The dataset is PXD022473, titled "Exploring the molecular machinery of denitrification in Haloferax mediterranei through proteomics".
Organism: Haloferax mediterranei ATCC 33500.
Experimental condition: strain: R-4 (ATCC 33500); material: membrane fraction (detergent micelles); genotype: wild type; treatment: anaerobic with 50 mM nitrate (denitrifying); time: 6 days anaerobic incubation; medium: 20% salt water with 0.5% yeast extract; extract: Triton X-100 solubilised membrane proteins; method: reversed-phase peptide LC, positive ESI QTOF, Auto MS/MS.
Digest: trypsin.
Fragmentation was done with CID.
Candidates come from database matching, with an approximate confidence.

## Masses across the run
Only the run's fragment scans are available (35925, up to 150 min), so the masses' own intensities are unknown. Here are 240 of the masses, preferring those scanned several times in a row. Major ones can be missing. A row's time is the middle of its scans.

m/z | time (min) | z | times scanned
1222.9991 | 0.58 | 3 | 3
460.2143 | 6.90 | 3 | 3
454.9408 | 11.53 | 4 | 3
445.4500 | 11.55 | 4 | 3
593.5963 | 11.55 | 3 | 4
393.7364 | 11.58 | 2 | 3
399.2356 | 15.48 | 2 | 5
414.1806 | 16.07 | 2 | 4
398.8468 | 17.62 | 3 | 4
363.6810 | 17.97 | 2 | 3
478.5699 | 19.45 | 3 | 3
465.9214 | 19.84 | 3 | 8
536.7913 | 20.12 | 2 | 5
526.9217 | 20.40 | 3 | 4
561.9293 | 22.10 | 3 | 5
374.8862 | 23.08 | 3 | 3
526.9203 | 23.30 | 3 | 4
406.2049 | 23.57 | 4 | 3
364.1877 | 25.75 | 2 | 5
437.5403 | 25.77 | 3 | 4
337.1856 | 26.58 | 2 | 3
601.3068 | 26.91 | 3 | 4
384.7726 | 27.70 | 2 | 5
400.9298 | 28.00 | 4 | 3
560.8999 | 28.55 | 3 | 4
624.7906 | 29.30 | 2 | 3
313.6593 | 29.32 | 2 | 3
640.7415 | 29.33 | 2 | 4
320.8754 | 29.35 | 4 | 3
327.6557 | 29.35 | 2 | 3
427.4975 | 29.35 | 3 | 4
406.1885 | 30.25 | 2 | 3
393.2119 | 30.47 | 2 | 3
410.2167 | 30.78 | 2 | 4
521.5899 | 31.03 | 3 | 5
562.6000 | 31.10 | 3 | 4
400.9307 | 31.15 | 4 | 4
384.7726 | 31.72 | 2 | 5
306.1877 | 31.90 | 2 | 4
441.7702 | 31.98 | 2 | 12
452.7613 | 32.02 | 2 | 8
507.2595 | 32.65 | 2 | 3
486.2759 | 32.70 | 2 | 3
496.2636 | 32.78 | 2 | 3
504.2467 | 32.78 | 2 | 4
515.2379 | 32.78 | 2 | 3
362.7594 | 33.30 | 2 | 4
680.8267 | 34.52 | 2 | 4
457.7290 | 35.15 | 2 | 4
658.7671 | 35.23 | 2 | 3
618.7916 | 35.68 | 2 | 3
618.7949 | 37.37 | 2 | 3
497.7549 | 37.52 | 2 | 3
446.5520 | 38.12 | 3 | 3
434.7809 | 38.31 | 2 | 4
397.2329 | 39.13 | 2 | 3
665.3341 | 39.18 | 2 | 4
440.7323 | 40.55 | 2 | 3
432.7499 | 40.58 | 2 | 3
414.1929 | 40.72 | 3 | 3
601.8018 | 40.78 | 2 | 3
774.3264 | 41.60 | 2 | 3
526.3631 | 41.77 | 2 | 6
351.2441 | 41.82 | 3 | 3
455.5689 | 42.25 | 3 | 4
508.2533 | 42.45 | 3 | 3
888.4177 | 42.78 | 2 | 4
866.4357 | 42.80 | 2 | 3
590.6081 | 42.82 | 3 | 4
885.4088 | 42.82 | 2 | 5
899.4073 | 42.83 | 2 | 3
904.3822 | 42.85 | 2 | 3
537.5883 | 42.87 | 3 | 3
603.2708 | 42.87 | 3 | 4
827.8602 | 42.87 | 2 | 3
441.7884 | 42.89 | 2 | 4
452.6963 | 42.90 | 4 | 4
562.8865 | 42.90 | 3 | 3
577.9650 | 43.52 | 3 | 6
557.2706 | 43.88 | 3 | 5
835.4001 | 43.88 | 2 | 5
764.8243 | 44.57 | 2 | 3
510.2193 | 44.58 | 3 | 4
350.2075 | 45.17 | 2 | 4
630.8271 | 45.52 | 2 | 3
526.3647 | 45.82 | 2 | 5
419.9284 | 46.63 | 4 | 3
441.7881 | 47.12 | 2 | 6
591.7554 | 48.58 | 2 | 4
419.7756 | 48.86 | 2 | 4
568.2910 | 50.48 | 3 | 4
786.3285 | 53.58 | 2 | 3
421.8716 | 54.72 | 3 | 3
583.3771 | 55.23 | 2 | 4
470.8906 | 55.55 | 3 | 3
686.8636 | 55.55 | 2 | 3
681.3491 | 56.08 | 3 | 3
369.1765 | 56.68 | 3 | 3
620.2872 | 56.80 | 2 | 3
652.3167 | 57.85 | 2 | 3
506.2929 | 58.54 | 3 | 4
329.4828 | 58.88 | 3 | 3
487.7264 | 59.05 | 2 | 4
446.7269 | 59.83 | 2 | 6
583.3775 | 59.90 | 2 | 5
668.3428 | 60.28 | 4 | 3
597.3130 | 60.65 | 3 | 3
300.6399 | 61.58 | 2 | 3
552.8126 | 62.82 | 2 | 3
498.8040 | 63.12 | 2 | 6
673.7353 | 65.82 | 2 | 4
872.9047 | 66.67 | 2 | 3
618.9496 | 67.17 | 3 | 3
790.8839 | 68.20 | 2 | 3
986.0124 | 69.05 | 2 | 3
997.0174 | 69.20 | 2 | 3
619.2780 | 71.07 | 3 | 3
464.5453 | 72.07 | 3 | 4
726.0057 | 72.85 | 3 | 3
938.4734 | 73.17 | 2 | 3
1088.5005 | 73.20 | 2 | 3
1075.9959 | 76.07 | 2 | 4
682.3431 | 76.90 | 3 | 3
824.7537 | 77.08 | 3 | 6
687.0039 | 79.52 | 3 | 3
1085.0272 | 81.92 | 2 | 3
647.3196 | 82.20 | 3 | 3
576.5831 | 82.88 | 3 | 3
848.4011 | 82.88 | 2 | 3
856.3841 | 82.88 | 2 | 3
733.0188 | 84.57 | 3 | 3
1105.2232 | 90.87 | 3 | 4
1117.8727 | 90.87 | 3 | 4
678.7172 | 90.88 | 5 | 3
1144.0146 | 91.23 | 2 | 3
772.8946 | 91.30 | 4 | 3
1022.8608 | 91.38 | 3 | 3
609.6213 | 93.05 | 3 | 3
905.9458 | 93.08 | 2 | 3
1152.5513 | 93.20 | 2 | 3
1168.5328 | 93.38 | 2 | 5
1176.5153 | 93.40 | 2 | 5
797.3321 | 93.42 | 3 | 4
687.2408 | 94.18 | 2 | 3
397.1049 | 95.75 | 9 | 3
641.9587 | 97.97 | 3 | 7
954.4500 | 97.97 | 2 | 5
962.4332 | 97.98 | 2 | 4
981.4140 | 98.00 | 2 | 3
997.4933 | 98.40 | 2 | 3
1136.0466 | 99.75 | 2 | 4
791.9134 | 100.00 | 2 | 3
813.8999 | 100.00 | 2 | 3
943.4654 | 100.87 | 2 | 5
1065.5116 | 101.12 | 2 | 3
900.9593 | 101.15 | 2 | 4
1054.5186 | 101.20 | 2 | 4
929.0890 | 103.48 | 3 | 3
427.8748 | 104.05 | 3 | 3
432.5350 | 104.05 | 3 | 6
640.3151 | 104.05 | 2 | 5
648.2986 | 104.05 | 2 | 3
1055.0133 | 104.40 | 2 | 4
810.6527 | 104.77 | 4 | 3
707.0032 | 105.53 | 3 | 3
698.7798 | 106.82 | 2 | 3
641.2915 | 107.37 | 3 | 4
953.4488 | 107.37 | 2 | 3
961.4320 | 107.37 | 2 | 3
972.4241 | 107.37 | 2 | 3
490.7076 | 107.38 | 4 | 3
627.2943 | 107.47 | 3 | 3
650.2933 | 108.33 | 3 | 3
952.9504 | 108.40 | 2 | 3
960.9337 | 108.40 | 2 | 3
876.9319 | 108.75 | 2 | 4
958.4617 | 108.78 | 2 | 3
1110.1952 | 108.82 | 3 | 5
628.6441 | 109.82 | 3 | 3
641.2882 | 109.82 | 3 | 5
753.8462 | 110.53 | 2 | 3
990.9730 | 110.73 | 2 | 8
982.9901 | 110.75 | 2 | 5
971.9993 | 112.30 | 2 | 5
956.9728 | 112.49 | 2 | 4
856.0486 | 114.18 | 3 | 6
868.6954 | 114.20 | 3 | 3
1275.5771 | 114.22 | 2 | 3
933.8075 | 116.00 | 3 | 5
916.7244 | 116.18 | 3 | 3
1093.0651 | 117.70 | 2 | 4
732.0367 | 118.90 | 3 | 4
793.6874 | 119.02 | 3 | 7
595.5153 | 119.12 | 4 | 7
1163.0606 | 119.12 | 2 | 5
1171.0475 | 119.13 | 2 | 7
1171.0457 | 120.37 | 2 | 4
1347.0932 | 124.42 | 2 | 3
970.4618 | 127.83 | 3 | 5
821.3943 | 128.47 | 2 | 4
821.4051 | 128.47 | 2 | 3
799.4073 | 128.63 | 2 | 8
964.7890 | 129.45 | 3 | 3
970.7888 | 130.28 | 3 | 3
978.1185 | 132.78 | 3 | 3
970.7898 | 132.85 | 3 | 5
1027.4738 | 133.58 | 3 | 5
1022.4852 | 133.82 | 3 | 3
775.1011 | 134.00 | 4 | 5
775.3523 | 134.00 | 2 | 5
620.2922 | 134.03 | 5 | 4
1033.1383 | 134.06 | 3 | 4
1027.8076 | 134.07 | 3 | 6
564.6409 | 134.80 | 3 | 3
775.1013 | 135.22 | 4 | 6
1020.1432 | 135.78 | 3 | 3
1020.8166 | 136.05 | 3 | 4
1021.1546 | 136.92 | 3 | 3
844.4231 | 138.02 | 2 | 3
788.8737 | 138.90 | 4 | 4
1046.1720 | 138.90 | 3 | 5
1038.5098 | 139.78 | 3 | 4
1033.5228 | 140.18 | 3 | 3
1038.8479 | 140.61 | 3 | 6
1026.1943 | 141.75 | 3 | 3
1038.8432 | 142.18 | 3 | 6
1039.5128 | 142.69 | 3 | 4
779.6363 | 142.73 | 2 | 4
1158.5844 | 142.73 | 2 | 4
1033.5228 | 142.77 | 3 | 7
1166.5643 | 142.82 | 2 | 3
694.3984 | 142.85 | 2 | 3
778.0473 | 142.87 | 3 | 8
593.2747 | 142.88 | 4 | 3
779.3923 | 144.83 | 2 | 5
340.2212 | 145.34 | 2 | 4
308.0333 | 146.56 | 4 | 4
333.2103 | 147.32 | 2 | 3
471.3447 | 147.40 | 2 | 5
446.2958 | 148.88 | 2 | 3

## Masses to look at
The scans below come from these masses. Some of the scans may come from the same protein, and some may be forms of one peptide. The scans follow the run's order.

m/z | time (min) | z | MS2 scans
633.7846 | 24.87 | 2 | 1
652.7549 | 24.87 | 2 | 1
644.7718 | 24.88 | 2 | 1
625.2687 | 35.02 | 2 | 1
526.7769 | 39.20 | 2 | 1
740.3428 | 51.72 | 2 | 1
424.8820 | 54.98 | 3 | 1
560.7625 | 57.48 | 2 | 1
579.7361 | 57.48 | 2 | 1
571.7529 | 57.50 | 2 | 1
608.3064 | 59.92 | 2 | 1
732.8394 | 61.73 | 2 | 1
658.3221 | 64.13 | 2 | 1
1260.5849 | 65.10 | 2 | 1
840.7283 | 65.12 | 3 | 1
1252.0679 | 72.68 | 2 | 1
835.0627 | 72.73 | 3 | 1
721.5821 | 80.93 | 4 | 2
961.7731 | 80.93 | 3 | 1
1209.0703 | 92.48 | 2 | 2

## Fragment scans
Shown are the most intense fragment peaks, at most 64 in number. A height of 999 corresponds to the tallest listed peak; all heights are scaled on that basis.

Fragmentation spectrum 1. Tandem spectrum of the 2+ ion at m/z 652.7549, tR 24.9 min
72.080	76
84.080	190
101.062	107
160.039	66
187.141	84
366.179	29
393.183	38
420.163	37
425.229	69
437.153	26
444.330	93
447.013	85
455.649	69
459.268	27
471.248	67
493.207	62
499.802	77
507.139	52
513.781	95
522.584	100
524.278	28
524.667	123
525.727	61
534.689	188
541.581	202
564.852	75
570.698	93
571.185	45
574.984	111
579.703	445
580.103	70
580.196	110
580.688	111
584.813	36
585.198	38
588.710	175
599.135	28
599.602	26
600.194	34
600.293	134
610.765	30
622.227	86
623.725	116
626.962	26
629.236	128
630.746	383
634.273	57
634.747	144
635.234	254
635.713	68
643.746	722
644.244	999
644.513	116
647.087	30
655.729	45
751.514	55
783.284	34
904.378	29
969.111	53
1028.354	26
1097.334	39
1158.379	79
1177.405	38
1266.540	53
What each peak is: no ion series assigned
Match: not identified

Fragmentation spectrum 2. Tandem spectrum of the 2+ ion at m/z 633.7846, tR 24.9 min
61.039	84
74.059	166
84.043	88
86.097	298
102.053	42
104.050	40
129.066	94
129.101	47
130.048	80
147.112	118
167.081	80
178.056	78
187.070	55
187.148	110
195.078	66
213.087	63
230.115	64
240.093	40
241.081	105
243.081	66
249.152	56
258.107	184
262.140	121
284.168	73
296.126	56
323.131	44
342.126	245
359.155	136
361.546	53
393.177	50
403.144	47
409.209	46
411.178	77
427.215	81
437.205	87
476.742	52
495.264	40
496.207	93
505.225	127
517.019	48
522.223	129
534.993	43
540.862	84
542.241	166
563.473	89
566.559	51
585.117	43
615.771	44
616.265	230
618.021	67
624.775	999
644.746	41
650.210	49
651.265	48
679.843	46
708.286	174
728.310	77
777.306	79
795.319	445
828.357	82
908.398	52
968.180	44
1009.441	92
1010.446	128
What each peak is: 147.11 y1; 262.14 y2; 393.18 y3; 522.22 y4; 651.27 y5; 708.29 y6; 795.32 y7; 908.40 y8; 1009.44 y9; 505.23 y9^2; 258.11 b2; 359.16 b3; 129.10 y1-18; 777.31 y7-18; 240.09 b2-18; 241.08 b2-17; 342.13 b3-17; 542.24 b5-17; 728.31 b7-17; 230.12 a2; 624.78 parent-18^2; 187.07 internal-GE; 403.14 internal-SGEE; 74.06 immonium T; 84.04 immonium E-18; 86.10 immonium L/I; 104.05 immonium M
Match: QETLSGEEMDK
Assignment confidence: very high
Next best: n/a
Source protein: (2Fe-2S)-binding protein (fdx, I3R5R2)

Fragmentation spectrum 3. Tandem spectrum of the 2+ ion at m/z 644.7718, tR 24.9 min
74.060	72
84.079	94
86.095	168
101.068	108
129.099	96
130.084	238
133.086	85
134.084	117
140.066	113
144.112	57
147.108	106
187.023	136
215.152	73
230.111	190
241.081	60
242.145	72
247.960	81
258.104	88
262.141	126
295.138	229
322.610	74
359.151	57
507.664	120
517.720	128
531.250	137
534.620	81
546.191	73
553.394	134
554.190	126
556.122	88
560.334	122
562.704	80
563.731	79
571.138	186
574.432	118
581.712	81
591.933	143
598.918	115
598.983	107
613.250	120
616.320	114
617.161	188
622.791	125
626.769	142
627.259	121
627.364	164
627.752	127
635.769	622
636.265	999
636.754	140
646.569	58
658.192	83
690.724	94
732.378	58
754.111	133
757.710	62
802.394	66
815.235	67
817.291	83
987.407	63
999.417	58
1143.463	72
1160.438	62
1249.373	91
What each peak is: no ion series assigned
Match: unknown

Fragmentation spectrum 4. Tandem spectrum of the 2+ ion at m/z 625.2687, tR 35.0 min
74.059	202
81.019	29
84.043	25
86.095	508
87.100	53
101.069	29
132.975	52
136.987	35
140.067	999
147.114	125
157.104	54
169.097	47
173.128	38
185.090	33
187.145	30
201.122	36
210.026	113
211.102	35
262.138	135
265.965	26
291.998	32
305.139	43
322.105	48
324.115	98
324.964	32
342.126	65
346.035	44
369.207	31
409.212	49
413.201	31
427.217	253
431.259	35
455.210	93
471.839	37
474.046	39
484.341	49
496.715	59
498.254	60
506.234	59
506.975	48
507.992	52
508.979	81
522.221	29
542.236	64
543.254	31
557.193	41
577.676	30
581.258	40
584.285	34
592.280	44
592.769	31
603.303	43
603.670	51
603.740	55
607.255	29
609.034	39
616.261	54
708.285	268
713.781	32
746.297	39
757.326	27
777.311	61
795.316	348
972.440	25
Relative to scan 2, this peptide measures about 17.03 Da lighter. Recurring here: scan 2's y1, y2, y4, y6 and y7. Moved by the same mass: scan 2's b3 to 342.13.
What each peak is: 147.11 y1; 262.14 y2; 522.22 y4; 708.29 y6; 795.32 y7; 342.13 b3; 455.21 b4; 542.24 b5; 777.31 y7-18; 496.72 y9-17^2; 324.12 b3-18; 581.26 b6-18; 84.04 a1; 427.22 a4; 616.26 parent-18^2; 74.06 immonium T; 86.10 immonium L/I; 87.10 immonium L/I isotope
Match: [Gln->pyro-Glu]-QETLSGEEMDK
Assignment confidence: very high
Next best: n/a
Source protein: (2Fe-2S)-binding protein (fdx, I3R5R2)

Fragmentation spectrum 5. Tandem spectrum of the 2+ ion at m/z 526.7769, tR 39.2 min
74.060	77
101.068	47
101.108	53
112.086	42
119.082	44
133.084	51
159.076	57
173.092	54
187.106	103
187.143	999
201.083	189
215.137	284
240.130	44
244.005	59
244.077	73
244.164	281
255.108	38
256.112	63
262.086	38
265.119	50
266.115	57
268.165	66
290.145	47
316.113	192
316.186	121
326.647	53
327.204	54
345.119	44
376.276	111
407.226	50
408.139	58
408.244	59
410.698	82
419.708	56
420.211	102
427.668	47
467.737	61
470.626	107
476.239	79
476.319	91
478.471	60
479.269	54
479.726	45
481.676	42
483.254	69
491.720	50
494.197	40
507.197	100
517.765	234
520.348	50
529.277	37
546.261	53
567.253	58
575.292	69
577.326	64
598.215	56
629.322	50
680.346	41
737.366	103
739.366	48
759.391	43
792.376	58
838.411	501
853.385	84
What each peak is: 244.16 y2; 407.23 y3; 577.33 y5; 737.37 y6; 838.41 y7; 419.71 y7^2; 215.14 b2; 316.19 b3; 575.29 b5; 410.70 y7-18^2; 467.74 y8-17^2; 74.06 a1; 187.14 a2; 517.77 parent-18^2; 262.09 internal-TC[Carbamidomethyl]; 101.11 immonium K
Match: TLTC[Carbamidomethyl]VAYPK
Assignment confidence: very high
Next best: n/a
Source protein: (2Fe-2S)-binding protein (fdx, I3R5R2)

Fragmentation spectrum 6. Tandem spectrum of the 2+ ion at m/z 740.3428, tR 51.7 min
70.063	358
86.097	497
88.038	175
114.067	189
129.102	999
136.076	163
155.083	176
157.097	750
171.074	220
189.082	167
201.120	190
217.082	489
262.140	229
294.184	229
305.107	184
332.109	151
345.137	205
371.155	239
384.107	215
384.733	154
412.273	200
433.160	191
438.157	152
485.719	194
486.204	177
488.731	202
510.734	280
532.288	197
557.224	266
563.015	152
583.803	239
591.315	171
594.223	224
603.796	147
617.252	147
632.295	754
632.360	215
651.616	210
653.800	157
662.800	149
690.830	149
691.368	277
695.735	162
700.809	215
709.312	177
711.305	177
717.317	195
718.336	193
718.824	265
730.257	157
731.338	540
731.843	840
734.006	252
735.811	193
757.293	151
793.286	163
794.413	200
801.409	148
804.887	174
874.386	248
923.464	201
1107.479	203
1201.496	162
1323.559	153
What each peak is: 294.18 y2; 532.29 y4; 794.41 y6; 923.46 y7; 603.80 y10^2; 632.30 y11^2; 217.08 b2; 371.16 b4; 557.22 b6; 129.10 y1-18; 510.73 y8-18^2; 731.34 parent-18^2; 70.06 immonium P; 88.04 immonium D; 136.08 immonium Y; 731.84 parent-18^2 isotope
Match: TDGPADEYVTHFK
Assignment confidence: very high
Next best: n/a
Source protein: (2Fe-2S)-binding protein (fdx, I3R5R2)

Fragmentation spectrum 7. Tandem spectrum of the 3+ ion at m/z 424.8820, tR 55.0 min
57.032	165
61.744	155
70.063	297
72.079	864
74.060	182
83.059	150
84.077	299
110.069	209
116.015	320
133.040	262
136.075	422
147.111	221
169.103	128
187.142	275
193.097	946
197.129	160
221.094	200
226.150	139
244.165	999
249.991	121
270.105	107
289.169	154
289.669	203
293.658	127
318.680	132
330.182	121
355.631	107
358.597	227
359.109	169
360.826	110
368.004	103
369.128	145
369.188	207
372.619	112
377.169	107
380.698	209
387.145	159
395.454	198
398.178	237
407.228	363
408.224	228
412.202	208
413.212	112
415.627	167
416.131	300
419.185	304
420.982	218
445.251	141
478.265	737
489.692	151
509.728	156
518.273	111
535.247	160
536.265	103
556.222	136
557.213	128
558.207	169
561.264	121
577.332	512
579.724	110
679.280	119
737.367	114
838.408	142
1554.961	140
Compared with scan 5, the neutral mass is about 220.08 Da heavier. Recurring here: that scan's y2, y3, y5, y6 and y7. Shifted by that mass: scan 5's b3 to 536.27 (b5 here).
What each peak is: 147.11 y1; 74.06 y1^2; 244.17 y2; 407.23 y3; 478.27 y4; 577.33 y5; 289.17 y5^2; 737.37 y6; 369.19 y6^2; 838.41 y7; 221.09 b2; 536.27 b5; 518.27 y9-17^2; 193.10 a2; 70.06 immonium P; 72.08 immonium V; 136.08 immonium Y
Match: GYTLTC[Carbamidomethyl]VAYPK
Assignment confidence: very high
Next best: n/a
Source protein: (2Fe-2S)-binding protein (fdx, I3R5R2)

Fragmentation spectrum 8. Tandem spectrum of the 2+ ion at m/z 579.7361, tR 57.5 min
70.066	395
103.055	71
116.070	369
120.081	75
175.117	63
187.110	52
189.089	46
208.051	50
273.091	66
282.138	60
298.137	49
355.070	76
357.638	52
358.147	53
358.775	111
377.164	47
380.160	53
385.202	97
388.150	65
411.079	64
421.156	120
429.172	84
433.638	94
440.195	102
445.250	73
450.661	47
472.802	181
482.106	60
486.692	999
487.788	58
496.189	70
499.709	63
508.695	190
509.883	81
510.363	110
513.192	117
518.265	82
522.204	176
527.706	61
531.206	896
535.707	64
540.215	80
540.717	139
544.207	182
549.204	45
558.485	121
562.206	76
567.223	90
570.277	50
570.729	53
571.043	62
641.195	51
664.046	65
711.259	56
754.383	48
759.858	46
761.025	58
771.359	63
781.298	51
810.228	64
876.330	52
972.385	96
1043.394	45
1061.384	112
What each peak is: 116.07 y1; 187.11 y2; 972.39 y9; 518.27 b5; 1043.39 b10; 570.73 parent-18^2; 70.07 immonium P; 120.08 immonium F
Match: ADFAIETGEAP with a calcium ion in place of two protons (+37.947 Da); the site is not settled
Assignment confidence: low
Next best: n/a
Source protein: (2Fe-2S)-binding protein (fdx, I3R5R2), if the peptide is right

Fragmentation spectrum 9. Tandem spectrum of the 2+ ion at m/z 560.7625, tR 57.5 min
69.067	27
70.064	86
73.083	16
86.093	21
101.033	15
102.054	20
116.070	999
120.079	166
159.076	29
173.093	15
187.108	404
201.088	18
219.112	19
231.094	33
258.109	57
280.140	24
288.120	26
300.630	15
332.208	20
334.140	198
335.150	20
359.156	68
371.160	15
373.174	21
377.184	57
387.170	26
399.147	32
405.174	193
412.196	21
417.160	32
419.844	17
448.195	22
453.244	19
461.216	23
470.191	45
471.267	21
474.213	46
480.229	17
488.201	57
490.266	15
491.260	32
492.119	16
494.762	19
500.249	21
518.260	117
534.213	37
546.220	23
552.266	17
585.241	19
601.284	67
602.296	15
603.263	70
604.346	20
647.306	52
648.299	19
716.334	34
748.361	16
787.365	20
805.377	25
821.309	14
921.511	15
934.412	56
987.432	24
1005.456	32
What each peak is: 116.07 y1; 187.11 y2; 373.17 y4; 474.21 y5; 603.26 y6; 716.33 y7; 334.14 b3; 405.17 b4; 518.26 b5; 647.31 b6; 748.36 b7; 805.38 b8; 934.41 b9; 1005.46 b10; 585.24 y6-18; 387.17 b4-18; 500.25 b5-18; 787.37 b8-18; 987.43 b10-18; 159.08 a2; 377.18 a4; 490.27 a5; 173.09 internal-EA-28; 201.09 internal-EA; 219.11 internal-FA; 258.11 internal-GEA; 288.12 internal-ETG; 359.16 internal-TGEA; 417.16 internal-ETGE; 70.06 immonium P; 102.05 immonium E; 120.08 immonium F
Match: ADFAIETGEAP
Assignment confidence: very high
Next best: n/a
Source protein: (2Fe-2S)-binding protein (fdx, I3R5R2)

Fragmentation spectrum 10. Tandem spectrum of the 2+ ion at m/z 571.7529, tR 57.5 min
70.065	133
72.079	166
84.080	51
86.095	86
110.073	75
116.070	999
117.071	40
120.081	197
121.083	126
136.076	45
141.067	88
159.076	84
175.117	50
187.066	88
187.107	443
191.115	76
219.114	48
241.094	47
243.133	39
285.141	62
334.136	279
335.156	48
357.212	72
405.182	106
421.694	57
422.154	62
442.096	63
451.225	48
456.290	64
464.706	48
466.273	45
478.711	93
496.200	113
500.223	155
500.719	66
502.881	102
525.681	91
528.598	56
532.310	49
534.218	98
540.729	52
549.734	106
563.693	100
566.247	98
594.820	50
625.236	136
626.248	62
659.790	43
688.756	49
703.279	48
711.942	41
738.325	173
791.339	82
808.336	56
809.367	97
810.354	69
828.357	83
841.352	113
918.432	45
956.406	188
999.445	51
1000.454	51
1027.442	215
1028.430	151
Compared with scan 9, this peptide measures about 21.98 Da heavier. The peaks in common include scan 9's b3, b4, y1 and y2. Shifted by that mass: that scan's b9 to 956.41, b10 to 1027.44, y5 to 496.20, y6 to 625.24, y7 to 738.33.
What each peak is: 116.07 y1; 187.11 y2; 496.20 y5; 625.24 y6; 738.33 y7; 809.37 y8; 334.14 b3; 405.18 b4; 956.41 b9; 1027.44 b10; 791.34 y8-18; 159.08 a2; 219.11 internal-FA; 243.13 internal-IE; 70.07 immonium P; 86.10 immonium L/I; 120.08 immonium F
Match: ADFAIETGEAP with a sodium ion in place of a proton (+21.982 Da) (unlocalised)
Assignment confidence: high
Next best: n/a
Source protein: (2Fe-2S)-binding protein (fdx, I3R5R2)

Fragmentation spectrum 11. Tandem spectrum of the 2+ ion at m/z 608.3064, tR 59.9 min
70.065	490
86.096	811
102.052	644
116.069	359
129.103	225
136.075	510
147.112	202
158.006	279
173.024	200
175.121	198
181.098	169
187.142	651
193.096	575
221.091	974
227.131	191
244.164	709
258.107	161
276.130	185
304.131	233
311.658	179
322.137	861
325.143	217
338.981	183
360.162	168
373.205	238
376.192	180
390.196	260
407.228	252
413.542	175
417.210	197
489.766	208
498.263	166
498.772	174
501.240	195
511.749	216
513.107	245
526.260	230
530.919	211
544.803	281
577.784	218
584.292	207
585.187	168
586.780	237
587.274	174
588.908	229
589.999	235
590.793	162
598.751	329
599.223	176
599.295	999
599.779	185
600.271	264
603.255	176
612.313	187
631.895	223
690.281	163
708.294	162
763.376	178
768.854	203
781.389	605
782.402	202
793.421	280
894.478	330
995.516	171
Compared with scan 7, the neutral mass is about 57.03 Da lighter. Shared peaks include that scan's b2, y1, y2 and y3. Shifted by that mass: scan 7's y7 to 781.39.
What each peak is: 147.11 y1; 244.16 y2; 407.23 y3; 781.39 y7; 894.48 y8; 995.52 y9; 498.26 y9^2; 221.09 b2; 322.14 b3; 129.10 y1-18; 390.20 y3-17; 763.38 y7-18; 304.13 b3-18; 417.21 b4-18; 193.10 a2; 599.30 parent-18^2; 70.07 immonium P; 86.10 immonium L/I; 136.08 immonium Y
Match: GYTLTCVAYPK
Assignment confidence: very high
Next best: n/a
Source protein: (2Fe-2S)-binding protein (fdx, I3R5R2)

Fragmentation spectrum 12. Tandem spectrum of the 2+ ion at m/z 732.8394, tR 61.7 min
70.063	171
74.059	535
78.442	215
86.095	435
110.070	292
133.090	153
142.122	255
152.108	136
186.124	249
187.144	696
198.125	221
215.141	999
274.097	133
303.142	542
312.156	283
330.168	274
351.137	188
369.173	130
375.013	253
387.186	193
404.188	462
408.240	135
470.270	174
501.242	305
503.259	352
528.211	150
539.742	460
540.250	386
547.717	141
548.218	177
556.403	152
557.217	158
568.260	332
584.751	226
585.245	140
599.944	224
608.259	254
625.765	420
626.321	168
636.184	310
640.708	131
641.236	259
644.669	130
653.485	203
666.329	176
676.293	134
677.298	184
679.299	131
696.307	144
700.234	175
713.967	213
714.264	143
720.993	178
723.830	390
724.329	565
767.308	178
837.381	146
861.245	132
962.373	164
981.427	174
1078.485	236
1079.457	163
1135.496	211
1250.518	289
What each peak is: 303.14 y2; 404.19 y3; 503.26 y4; 666.33 y5; 981.43 y8; 1078.49 y9; 539.74 y9^2; 1135.50 y10; 568.26 y10^2; 1250.52 y11; 625.77 y11^2; 676.29 y12^2; 215.14 b2; 330.17 b3; 387.19 b4; 312.16 b3-18; 369.17 b4-18; 187.14 a2; 723.83 parent-18^2; 724.33 parent-17^2; 501.24 internal-YVTH; 70.06 immonium P; 74.06 immonium T; 86.10 immonium L/I; 110.07 immonium H
Match: ITDGPADEYVTHF
Assignment confidence: very high
Next best: n/a
Source protein: (2Fe-2S)-binding protein (fdx, I3R5R2)

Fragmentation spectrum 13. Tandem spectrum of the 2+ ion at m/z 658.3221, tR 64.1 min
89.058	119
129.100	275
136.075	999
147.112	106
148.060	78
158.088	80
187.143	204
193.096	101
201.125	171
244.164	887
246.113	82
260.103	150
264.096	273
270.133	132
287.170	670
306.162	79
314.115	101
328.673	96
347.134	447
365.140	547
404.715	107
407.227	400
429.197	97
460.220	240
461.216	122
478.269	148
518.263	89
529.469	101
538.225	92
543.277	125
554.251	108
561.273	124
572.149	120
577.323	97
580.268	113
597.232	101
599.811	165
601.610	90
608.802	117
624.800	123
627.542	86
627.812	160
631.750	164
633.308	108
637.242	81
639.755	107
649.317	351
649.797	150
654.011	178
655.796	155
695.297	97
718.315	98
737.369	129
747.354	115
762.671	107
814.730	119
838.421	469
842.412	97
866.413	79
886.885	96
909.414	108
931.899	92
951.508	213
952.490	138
Compared with scan 7, this peptide measures about 43.01 Da heavier. Recurring here: scan 7's y1, y2, y3, y4, y6 and y7. Shifted by that mass: that scan's b2 to 264.10.
What each peak is: 147.11 y1; 244.16 y2; 407.23 y3; 478.27 y4; 737.37 y6; 838.42 y7; 951.51 y8; 264.10 b2; 365.14 b3; 909.41 b8; 518.26 y9-17^2; 347.13 b3-18; 460.22 b4-18; 561.27 b5-18; 649.32 parent-18^2; 649.80 parent-17^2; 136.08 immonium Y
Match: [Carbamyl]-GYTLTC[Carbamidomethyl]VAYPK
Assignment confidence: high
Next best: n/a
Source protein: (2Fe-2S)-binding protein (fdx, I3R5R2)

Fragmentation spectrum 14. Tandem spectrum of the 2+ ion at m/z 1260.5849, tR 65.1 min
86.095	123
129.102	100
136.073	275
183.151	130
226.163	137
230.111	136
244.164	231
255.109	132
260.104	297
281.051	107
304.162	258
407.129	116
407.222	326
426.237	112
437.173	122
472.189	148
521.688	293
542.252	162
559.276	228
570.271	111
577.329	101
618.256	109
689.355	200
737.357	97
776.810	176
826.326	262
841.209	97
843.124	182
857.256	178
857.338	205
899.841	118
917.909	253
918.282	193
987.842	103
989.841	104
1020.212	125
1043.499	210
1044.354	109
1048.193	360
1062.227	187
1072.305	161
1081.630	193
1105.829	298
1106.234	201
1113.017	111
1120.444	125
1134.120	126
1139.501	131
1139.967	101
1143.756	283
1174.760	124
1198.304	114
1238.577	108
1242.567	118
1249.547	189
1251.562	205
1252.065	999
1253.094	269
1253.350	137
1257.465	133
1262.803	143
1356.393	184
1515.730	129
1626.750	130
Against scan 7, the neutral mass is about 1247.53 Da heavier. Shared peaks include scan 7's y2, y3, y5 and y6.
What each peak is: 244.16 y2; 407.22 y3; 577.33 y5; 737.36 y6; 1515.73 y13; 559.28 b5; 1120.44 b10; 129.10 y1-18; 542.25 b5-17; 857.34 b8-17; 776.81 b14-17^2; 230.11 a2; 1251.56 parent-18^2; 1252.07 parent-17^2; 86.10 immonium L/I; 136.07 immonium Y
Match: QETLSGEEMDKGYTLTC[Carbamidomethyl]VAYPK
Assignment confidence: high
Next best: n/a
Source protein: (2Fe-2S)-binding protein (fdx, I3R5R2)

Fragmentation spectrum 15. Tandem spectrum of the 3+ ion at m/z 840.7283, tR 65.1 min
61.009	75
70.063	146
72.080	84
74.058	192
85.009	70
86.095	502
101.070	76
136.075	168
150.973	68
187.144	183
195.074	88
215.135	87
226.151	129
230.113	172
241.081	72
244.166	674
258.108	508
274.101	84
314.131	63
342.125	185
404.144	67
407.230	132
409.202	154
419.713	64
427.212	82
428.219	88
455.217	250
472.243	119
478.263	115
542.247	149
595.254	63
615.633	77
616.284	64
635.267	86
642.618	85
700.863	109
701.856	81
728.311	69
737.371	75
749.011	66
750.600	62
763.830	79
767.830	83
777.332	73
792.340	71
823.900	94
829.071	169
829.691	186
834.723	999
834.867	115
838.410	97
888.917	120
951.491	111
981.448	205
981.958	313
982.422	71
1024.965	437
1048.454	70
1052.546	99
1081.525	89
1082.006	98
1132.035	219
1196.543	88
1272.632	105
Same neutral mass as scan 14, in a different charge state and at about the same time. The peaks in common include scan 14's y2, y3 and y6.
What each peak is: 244.17 y2; 407.23 y3; 478.26 y4; 737.37 y6; 838.41 y7; 419.71 y7^2; 951.49 y8; 1052.55 y9; 1272.63 y11; 700.86 y12^2; 823.90 y14^2; 981.45 y17^2; 1024.97 y18^2; 1081.53 y19^2; 1132.04 y20^2; 1196.54 y21^2; 258.11 b2; 472.24 b4; 616.28 b6; 241.08 b2-17; 342.13 b3-17; 455.22 b4-17; 542.25 b5-17; 728.31 b7-17; 1048.45 b19-18^2; 101.07 a1; 230.11 a2; 834.72 parent-18^3; 274.10 internal-SGE; 70.06 immonium P; 72.08 immonium V; 86.10 immonium L/I; 136.08 immonium Y
Match: QETLSGEEMDKGYTLTC[Carbamidomethyl]VAYPK
Assignment confidence: very high
Next best: n/a
Source protein: (2Fe-2S)-binding protein (fdx, I3R5R2)

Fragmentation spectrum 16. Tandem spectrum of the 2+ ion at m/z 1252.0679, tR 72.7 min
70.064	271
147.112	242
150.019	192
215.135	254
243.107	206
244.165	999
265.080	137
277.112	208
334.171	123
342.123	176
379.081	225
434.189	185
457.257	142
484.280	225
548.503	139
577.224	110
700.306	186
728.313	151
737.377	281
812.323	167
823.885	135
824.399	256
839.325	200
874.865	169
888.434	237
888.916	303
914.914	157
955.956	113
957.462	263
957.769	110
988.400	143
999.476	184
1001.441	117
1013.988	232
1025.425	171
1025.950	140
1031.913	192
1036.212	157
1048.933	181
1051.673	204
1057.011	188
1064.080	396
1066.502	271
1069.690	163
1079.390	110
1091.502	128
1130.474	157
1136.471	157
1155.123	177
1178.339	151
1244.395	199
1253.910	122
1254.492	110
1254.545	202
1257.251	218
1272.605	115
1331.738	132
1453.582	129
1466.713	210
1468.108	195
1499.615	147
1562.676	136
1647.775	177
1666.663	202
Compared with scan 15, the neutral mass is about 17.04 Da lighter. Shared peaks include that scan's y2, y6, y11 and y14^2.
What each peak is: 147.11 y1; 244.17 y2; 737.38 y6; 1272.61 y11; 823.89 y14^2; 888.43 y15^2; 342.12 b3; 728.31 b7; 988.40 b9; 1130.47 b20^2; 70.06 immonium P
Match: [Gln->pyro-Glu]-QETLSGEEMDKGYTLTC[Carbamidomethyl]VAYPK
Assignment confidence: high
Next best: n/a
Source protein: (2Fe-2S)-binding protein (fdx, I3R5R2)

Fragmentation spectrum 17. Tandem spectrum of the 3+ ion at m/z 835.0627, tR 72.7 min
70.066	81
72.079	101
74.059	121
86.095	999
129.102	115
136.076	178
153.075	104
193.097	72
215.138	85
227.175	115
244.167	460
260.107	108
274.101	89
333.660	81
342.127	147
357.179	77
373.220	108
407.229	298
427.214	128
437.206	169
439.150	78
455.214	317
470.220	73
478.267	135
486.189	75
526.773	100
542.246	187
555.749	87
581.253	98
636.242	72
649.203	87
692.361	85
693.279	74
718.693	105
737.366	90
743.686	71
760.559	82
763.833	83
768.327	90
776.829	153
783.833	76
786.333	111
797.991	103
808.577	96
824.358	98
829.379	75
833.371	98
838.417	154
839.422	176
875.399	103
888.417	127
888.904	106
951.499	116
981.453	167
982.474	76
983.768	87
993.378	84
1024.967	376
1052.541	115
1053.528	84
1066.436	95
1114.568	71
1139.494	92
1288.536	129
Same neutral mass as scan 16, in a different charge state and at about the same time. The peaks in common include that scan's b3, y2, y6 and y15^2.
What each peak is: 74.06 y1^2; 244.17 y2; 407.23 y3; 478.27 y4; 737.37 y6; 838.42 y7; 951.50 y8; 1052.54 y9; 526.77 y9^2; 888.42 y15^2; 981.45 y17^2; 1024.97 y18^2; 342.13 b3; 455.21 b4; 542.25 b5; 1288.54 b12; 776.83 b14^2; 833.37 b15^2; 129.10 y1-18; 692.36 y12-17^2; 437.21 b4-18; 581.25 b6-18; 824.36 b15-18^2; 829.38 parent-17^3; 215.14 internal-TL; 260.11 internal-C[Carbamidomethyl]V; 274.10 internal-SGE; 70.07 immonium P; 72.08 immonium V; 86.10 immonium L/I; 136.08 immonium Y
Match: [Gln->pyro-Glu]-QETLSGEEMDKGYTLTC[Carbamidomethyl]VAYPK
Assignment confidence: high
Next best: n/a
Source protein: (2Fe-2S)-binding protein (fdx, I3R5R2)

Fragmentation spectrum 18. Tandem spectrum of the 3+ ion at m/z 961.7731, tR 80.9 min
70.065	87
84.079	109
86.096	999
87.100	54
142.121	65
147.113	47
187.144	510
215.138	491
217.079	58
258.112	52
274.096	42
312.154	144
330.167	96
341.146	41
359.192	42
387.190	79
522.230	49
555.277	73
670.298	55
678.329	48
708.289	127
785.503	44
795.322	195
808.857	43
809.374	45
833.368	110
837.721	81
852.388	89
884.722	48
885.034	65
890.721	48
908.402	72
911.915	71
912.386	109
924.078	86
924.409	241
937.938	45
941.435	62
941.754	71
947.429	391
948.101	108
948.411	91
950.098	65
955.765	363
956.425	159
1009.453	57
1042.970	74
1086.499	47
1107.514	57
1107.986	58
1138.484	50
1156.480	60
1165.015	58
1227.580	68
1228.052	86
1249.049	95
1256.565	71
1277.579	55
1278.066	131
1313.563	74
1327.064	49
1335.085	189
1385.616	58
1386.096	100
Relative to scan 12, this peptide measures about 1418.63 Da heavier. Shared peaks include scan 12's b2, b3 and b4. Shifted by that mass, divided by the ion's charge: scan 12's y9^2 to 1249.05 (y21^2 here), y10^2 to 1277.58 (y22^2 here), y11^2 to 1335.09 (y23^2 here), y12^2 to 1385.62 (y24^2 here).
What each peak is: 147.11 y1; 522.23 y4; 708.29 y6; 795.32 y7; 908.40 y8; 1009.45 y9; 1138.48 y10; 911.92 y15^2; 1042.97 y17^2; 1107.51 y18^2; 1165.02 y19^2; 1249.05 y21^2; 1277.58 y22^2; 1335.09 y23^2; 1385.62 y24^2; 924.08 y24^3; 215.14 b2; 330.17 b3; 387.19 b4; 555.28 b6; 670.30 b7; 809.37 b14^2; 937.94 b16^2; 852.39 y14-18^2; 312.15 b3-18; 187.14 a2; 359.19 a4; 955.77 parent-18^3; 341.15 internal-DGPA; 70.07 immonium P; 86.10 immonium L/I; 87.10 immonium L/I isotope; 924.41 y24^3 isotope
Match: ITDGPADEYVTHFK[Carbamyl]QETLSGEEMDK
Assignment confidence: moderate
Next best: n/a
Source protein: (2Fe-2S)-binding protein (fdx, I3R5R2), if the peptide is right

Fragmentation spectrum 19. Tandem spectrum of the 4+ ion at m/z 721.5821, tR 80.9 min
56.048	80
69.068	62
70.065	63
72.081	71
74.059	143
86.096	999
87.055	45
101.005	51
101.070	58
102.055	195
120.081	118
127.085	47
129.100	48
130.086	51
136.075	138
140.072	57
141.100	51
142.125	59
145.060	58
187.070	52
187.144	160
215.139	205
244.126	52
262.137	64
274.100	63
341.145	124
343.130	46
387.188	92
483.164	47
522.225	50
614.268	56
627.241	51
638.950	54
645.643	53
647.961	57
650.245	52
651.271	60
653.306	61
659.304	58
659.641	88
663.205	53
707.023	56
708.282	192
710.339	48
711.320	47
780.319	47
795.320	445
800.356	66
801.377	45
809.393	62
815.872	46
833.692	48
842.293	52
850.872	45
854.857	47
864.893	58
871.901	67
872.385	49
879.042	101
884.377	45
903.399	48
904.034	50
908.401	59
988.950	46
What each peak is: 262.14 y2; 522.23 y4; 651.27 y5; 708.28 y6; 795.32 y7; 908.40 y8; 215.14 b2; 387.19 b4; 809.39 b14^2; 659.30 b17^3; 130.09 y1-17; 244.13 y2-18; 903.40 y15-17^2; 864.89 b15-17^2; 187.14 a2; 145.06 internal-SG; 187.07 internal-AD; 341.15 internal-DGPA; 70.07 immonium P; 72.08 immonium V; 86.10 immonium L/I; 101.07 immonium Q; 102.06 immonium E; 120.08 immonium F; 136.08 immonium Y; 659.64 b17^3 isotope
Match: ITDGPADEYVTHFK[Carbamyl]QETLSGEEMDK
Assignment confidence: very low
Next best: n/a
Source protein: (2Fe-2S)-binding protein (fdx, I3R5R2), if the peptide is right

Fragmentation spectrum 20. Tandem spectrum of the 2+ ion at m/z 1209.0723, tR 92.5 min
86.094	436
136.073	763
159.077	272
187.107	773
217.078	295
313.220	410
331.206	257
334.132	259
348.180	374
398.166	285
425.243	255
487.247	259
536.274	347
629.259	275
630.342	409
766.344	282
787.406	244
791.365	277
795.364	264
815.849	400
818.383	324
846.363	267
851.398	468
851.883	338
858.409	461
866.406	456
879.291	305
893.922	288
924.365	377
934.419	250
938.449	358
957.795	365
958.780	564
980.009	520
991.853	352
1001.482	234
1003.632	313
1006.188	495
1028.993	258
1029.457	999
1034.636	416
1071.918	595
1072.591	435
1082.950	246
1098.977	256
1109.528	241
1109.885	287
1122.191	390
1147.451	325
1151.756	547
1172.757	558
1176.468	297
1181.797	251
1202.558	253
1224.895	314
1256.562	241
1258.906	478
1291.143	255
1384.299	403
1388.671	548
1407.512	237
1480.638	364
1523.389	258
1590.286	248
What each peak is: 187.11 y2; 1388.67 y13; 536.27 b5; 795.36 b7; 866.41 b8; 1029.46 b9; 851.40 b15^2; 86.09 immonium L/I; 136.07 immonium Y
Match: GYTLTC[Carbamidomethyl]VAYPK[Carbamyl]ADFAIETGEAP
Assignment confidence: low
Next best: n/a
Source protein: (2Fe-2S)-binding protein (fdx, I3R5R2), if the peptide is right

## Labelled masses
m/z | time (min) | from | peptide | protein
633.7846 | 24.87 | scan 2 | QETLSGEEMDK | fdx
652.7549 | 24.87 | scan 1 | unknown | -
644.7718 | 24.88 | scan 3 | unknown | -
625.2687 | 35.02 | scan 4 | [Gln->pyro-Glu]-QETLSGEEMDK | fdx
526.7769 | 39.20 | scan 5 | TLTC[Carbamidomethyl]VAYPK | fdx
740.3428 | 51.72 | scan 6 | TDGPADEYVTHFK | fdx
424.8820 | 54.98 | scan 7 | GYTLTC[Carbamidomethyl]VAYPK | fdx
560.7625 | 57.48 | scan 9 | ADFAIETGEAP | fdx
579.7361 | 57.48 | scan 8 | ADFAIETGEAP with a calcium ion in place of two protons (+37.947 Da) (unlocalised) (only a guess) | fdx, if the peptide is right
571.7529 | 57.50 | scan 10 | ADFAIETGEAP plus a sodium ion in place of a proton (+21.982 Da), site not determined | fdx
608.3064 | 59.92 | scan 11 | GYTLTCVAYPK | fdx
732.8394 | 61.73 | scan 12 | ITDGPADEYVTHF | fdx
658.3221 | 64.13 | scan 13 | [Carbamyl]-GYTLTC[Carbamidomethyl]VAYPK | fdx
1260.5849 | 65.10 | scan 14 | QETLSGEEMDKGYTLTC[Carbamidomethyl]VAYPK | fdx
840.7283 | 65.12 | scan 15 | QETLSGEEMDKGYTLTC[Carbamidomethyl]VAYPK | fdx
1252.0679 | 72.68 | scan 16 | [Gln->pyro-Glu]-QETLSGEEMDKGYTLTC[Carbamidomethyl]VAYPK | fdx
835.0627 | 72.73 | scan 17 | [Gln->pyro-Glu]-QETLSGEEMDKGYTLTC[Carbamidomethyl]VAYPK | fdx
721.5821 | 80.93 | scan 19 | ITDGPADEYVTHFK[Carbamyl]QETLSGEEMDK (only a guess) | fdx, if the peptide is right
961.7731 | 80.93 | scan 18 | ITDGPADEYVTHFK[Carbamyl]QETLSGEEMDK (uncertain) | fdx, if the peptide is right
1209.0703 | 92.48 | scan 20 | GYTLTC[Carbamidomethyl]VAYPK[Carbamyl]ADFAIETGEAP (only a guess) | fdx, if the peptide is right

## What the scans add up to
- Scans 2, 4, 5, 6, 7, 9, 10, 11, 12, 13, 14, 15, 16 and 17: 7 peptides of (2Fe-2S)-binding protein (fdx, I3R5R2). These scans cover residues 148-194 of its 194 residues. Scans 8, 18, 19 and 20 may belong here too.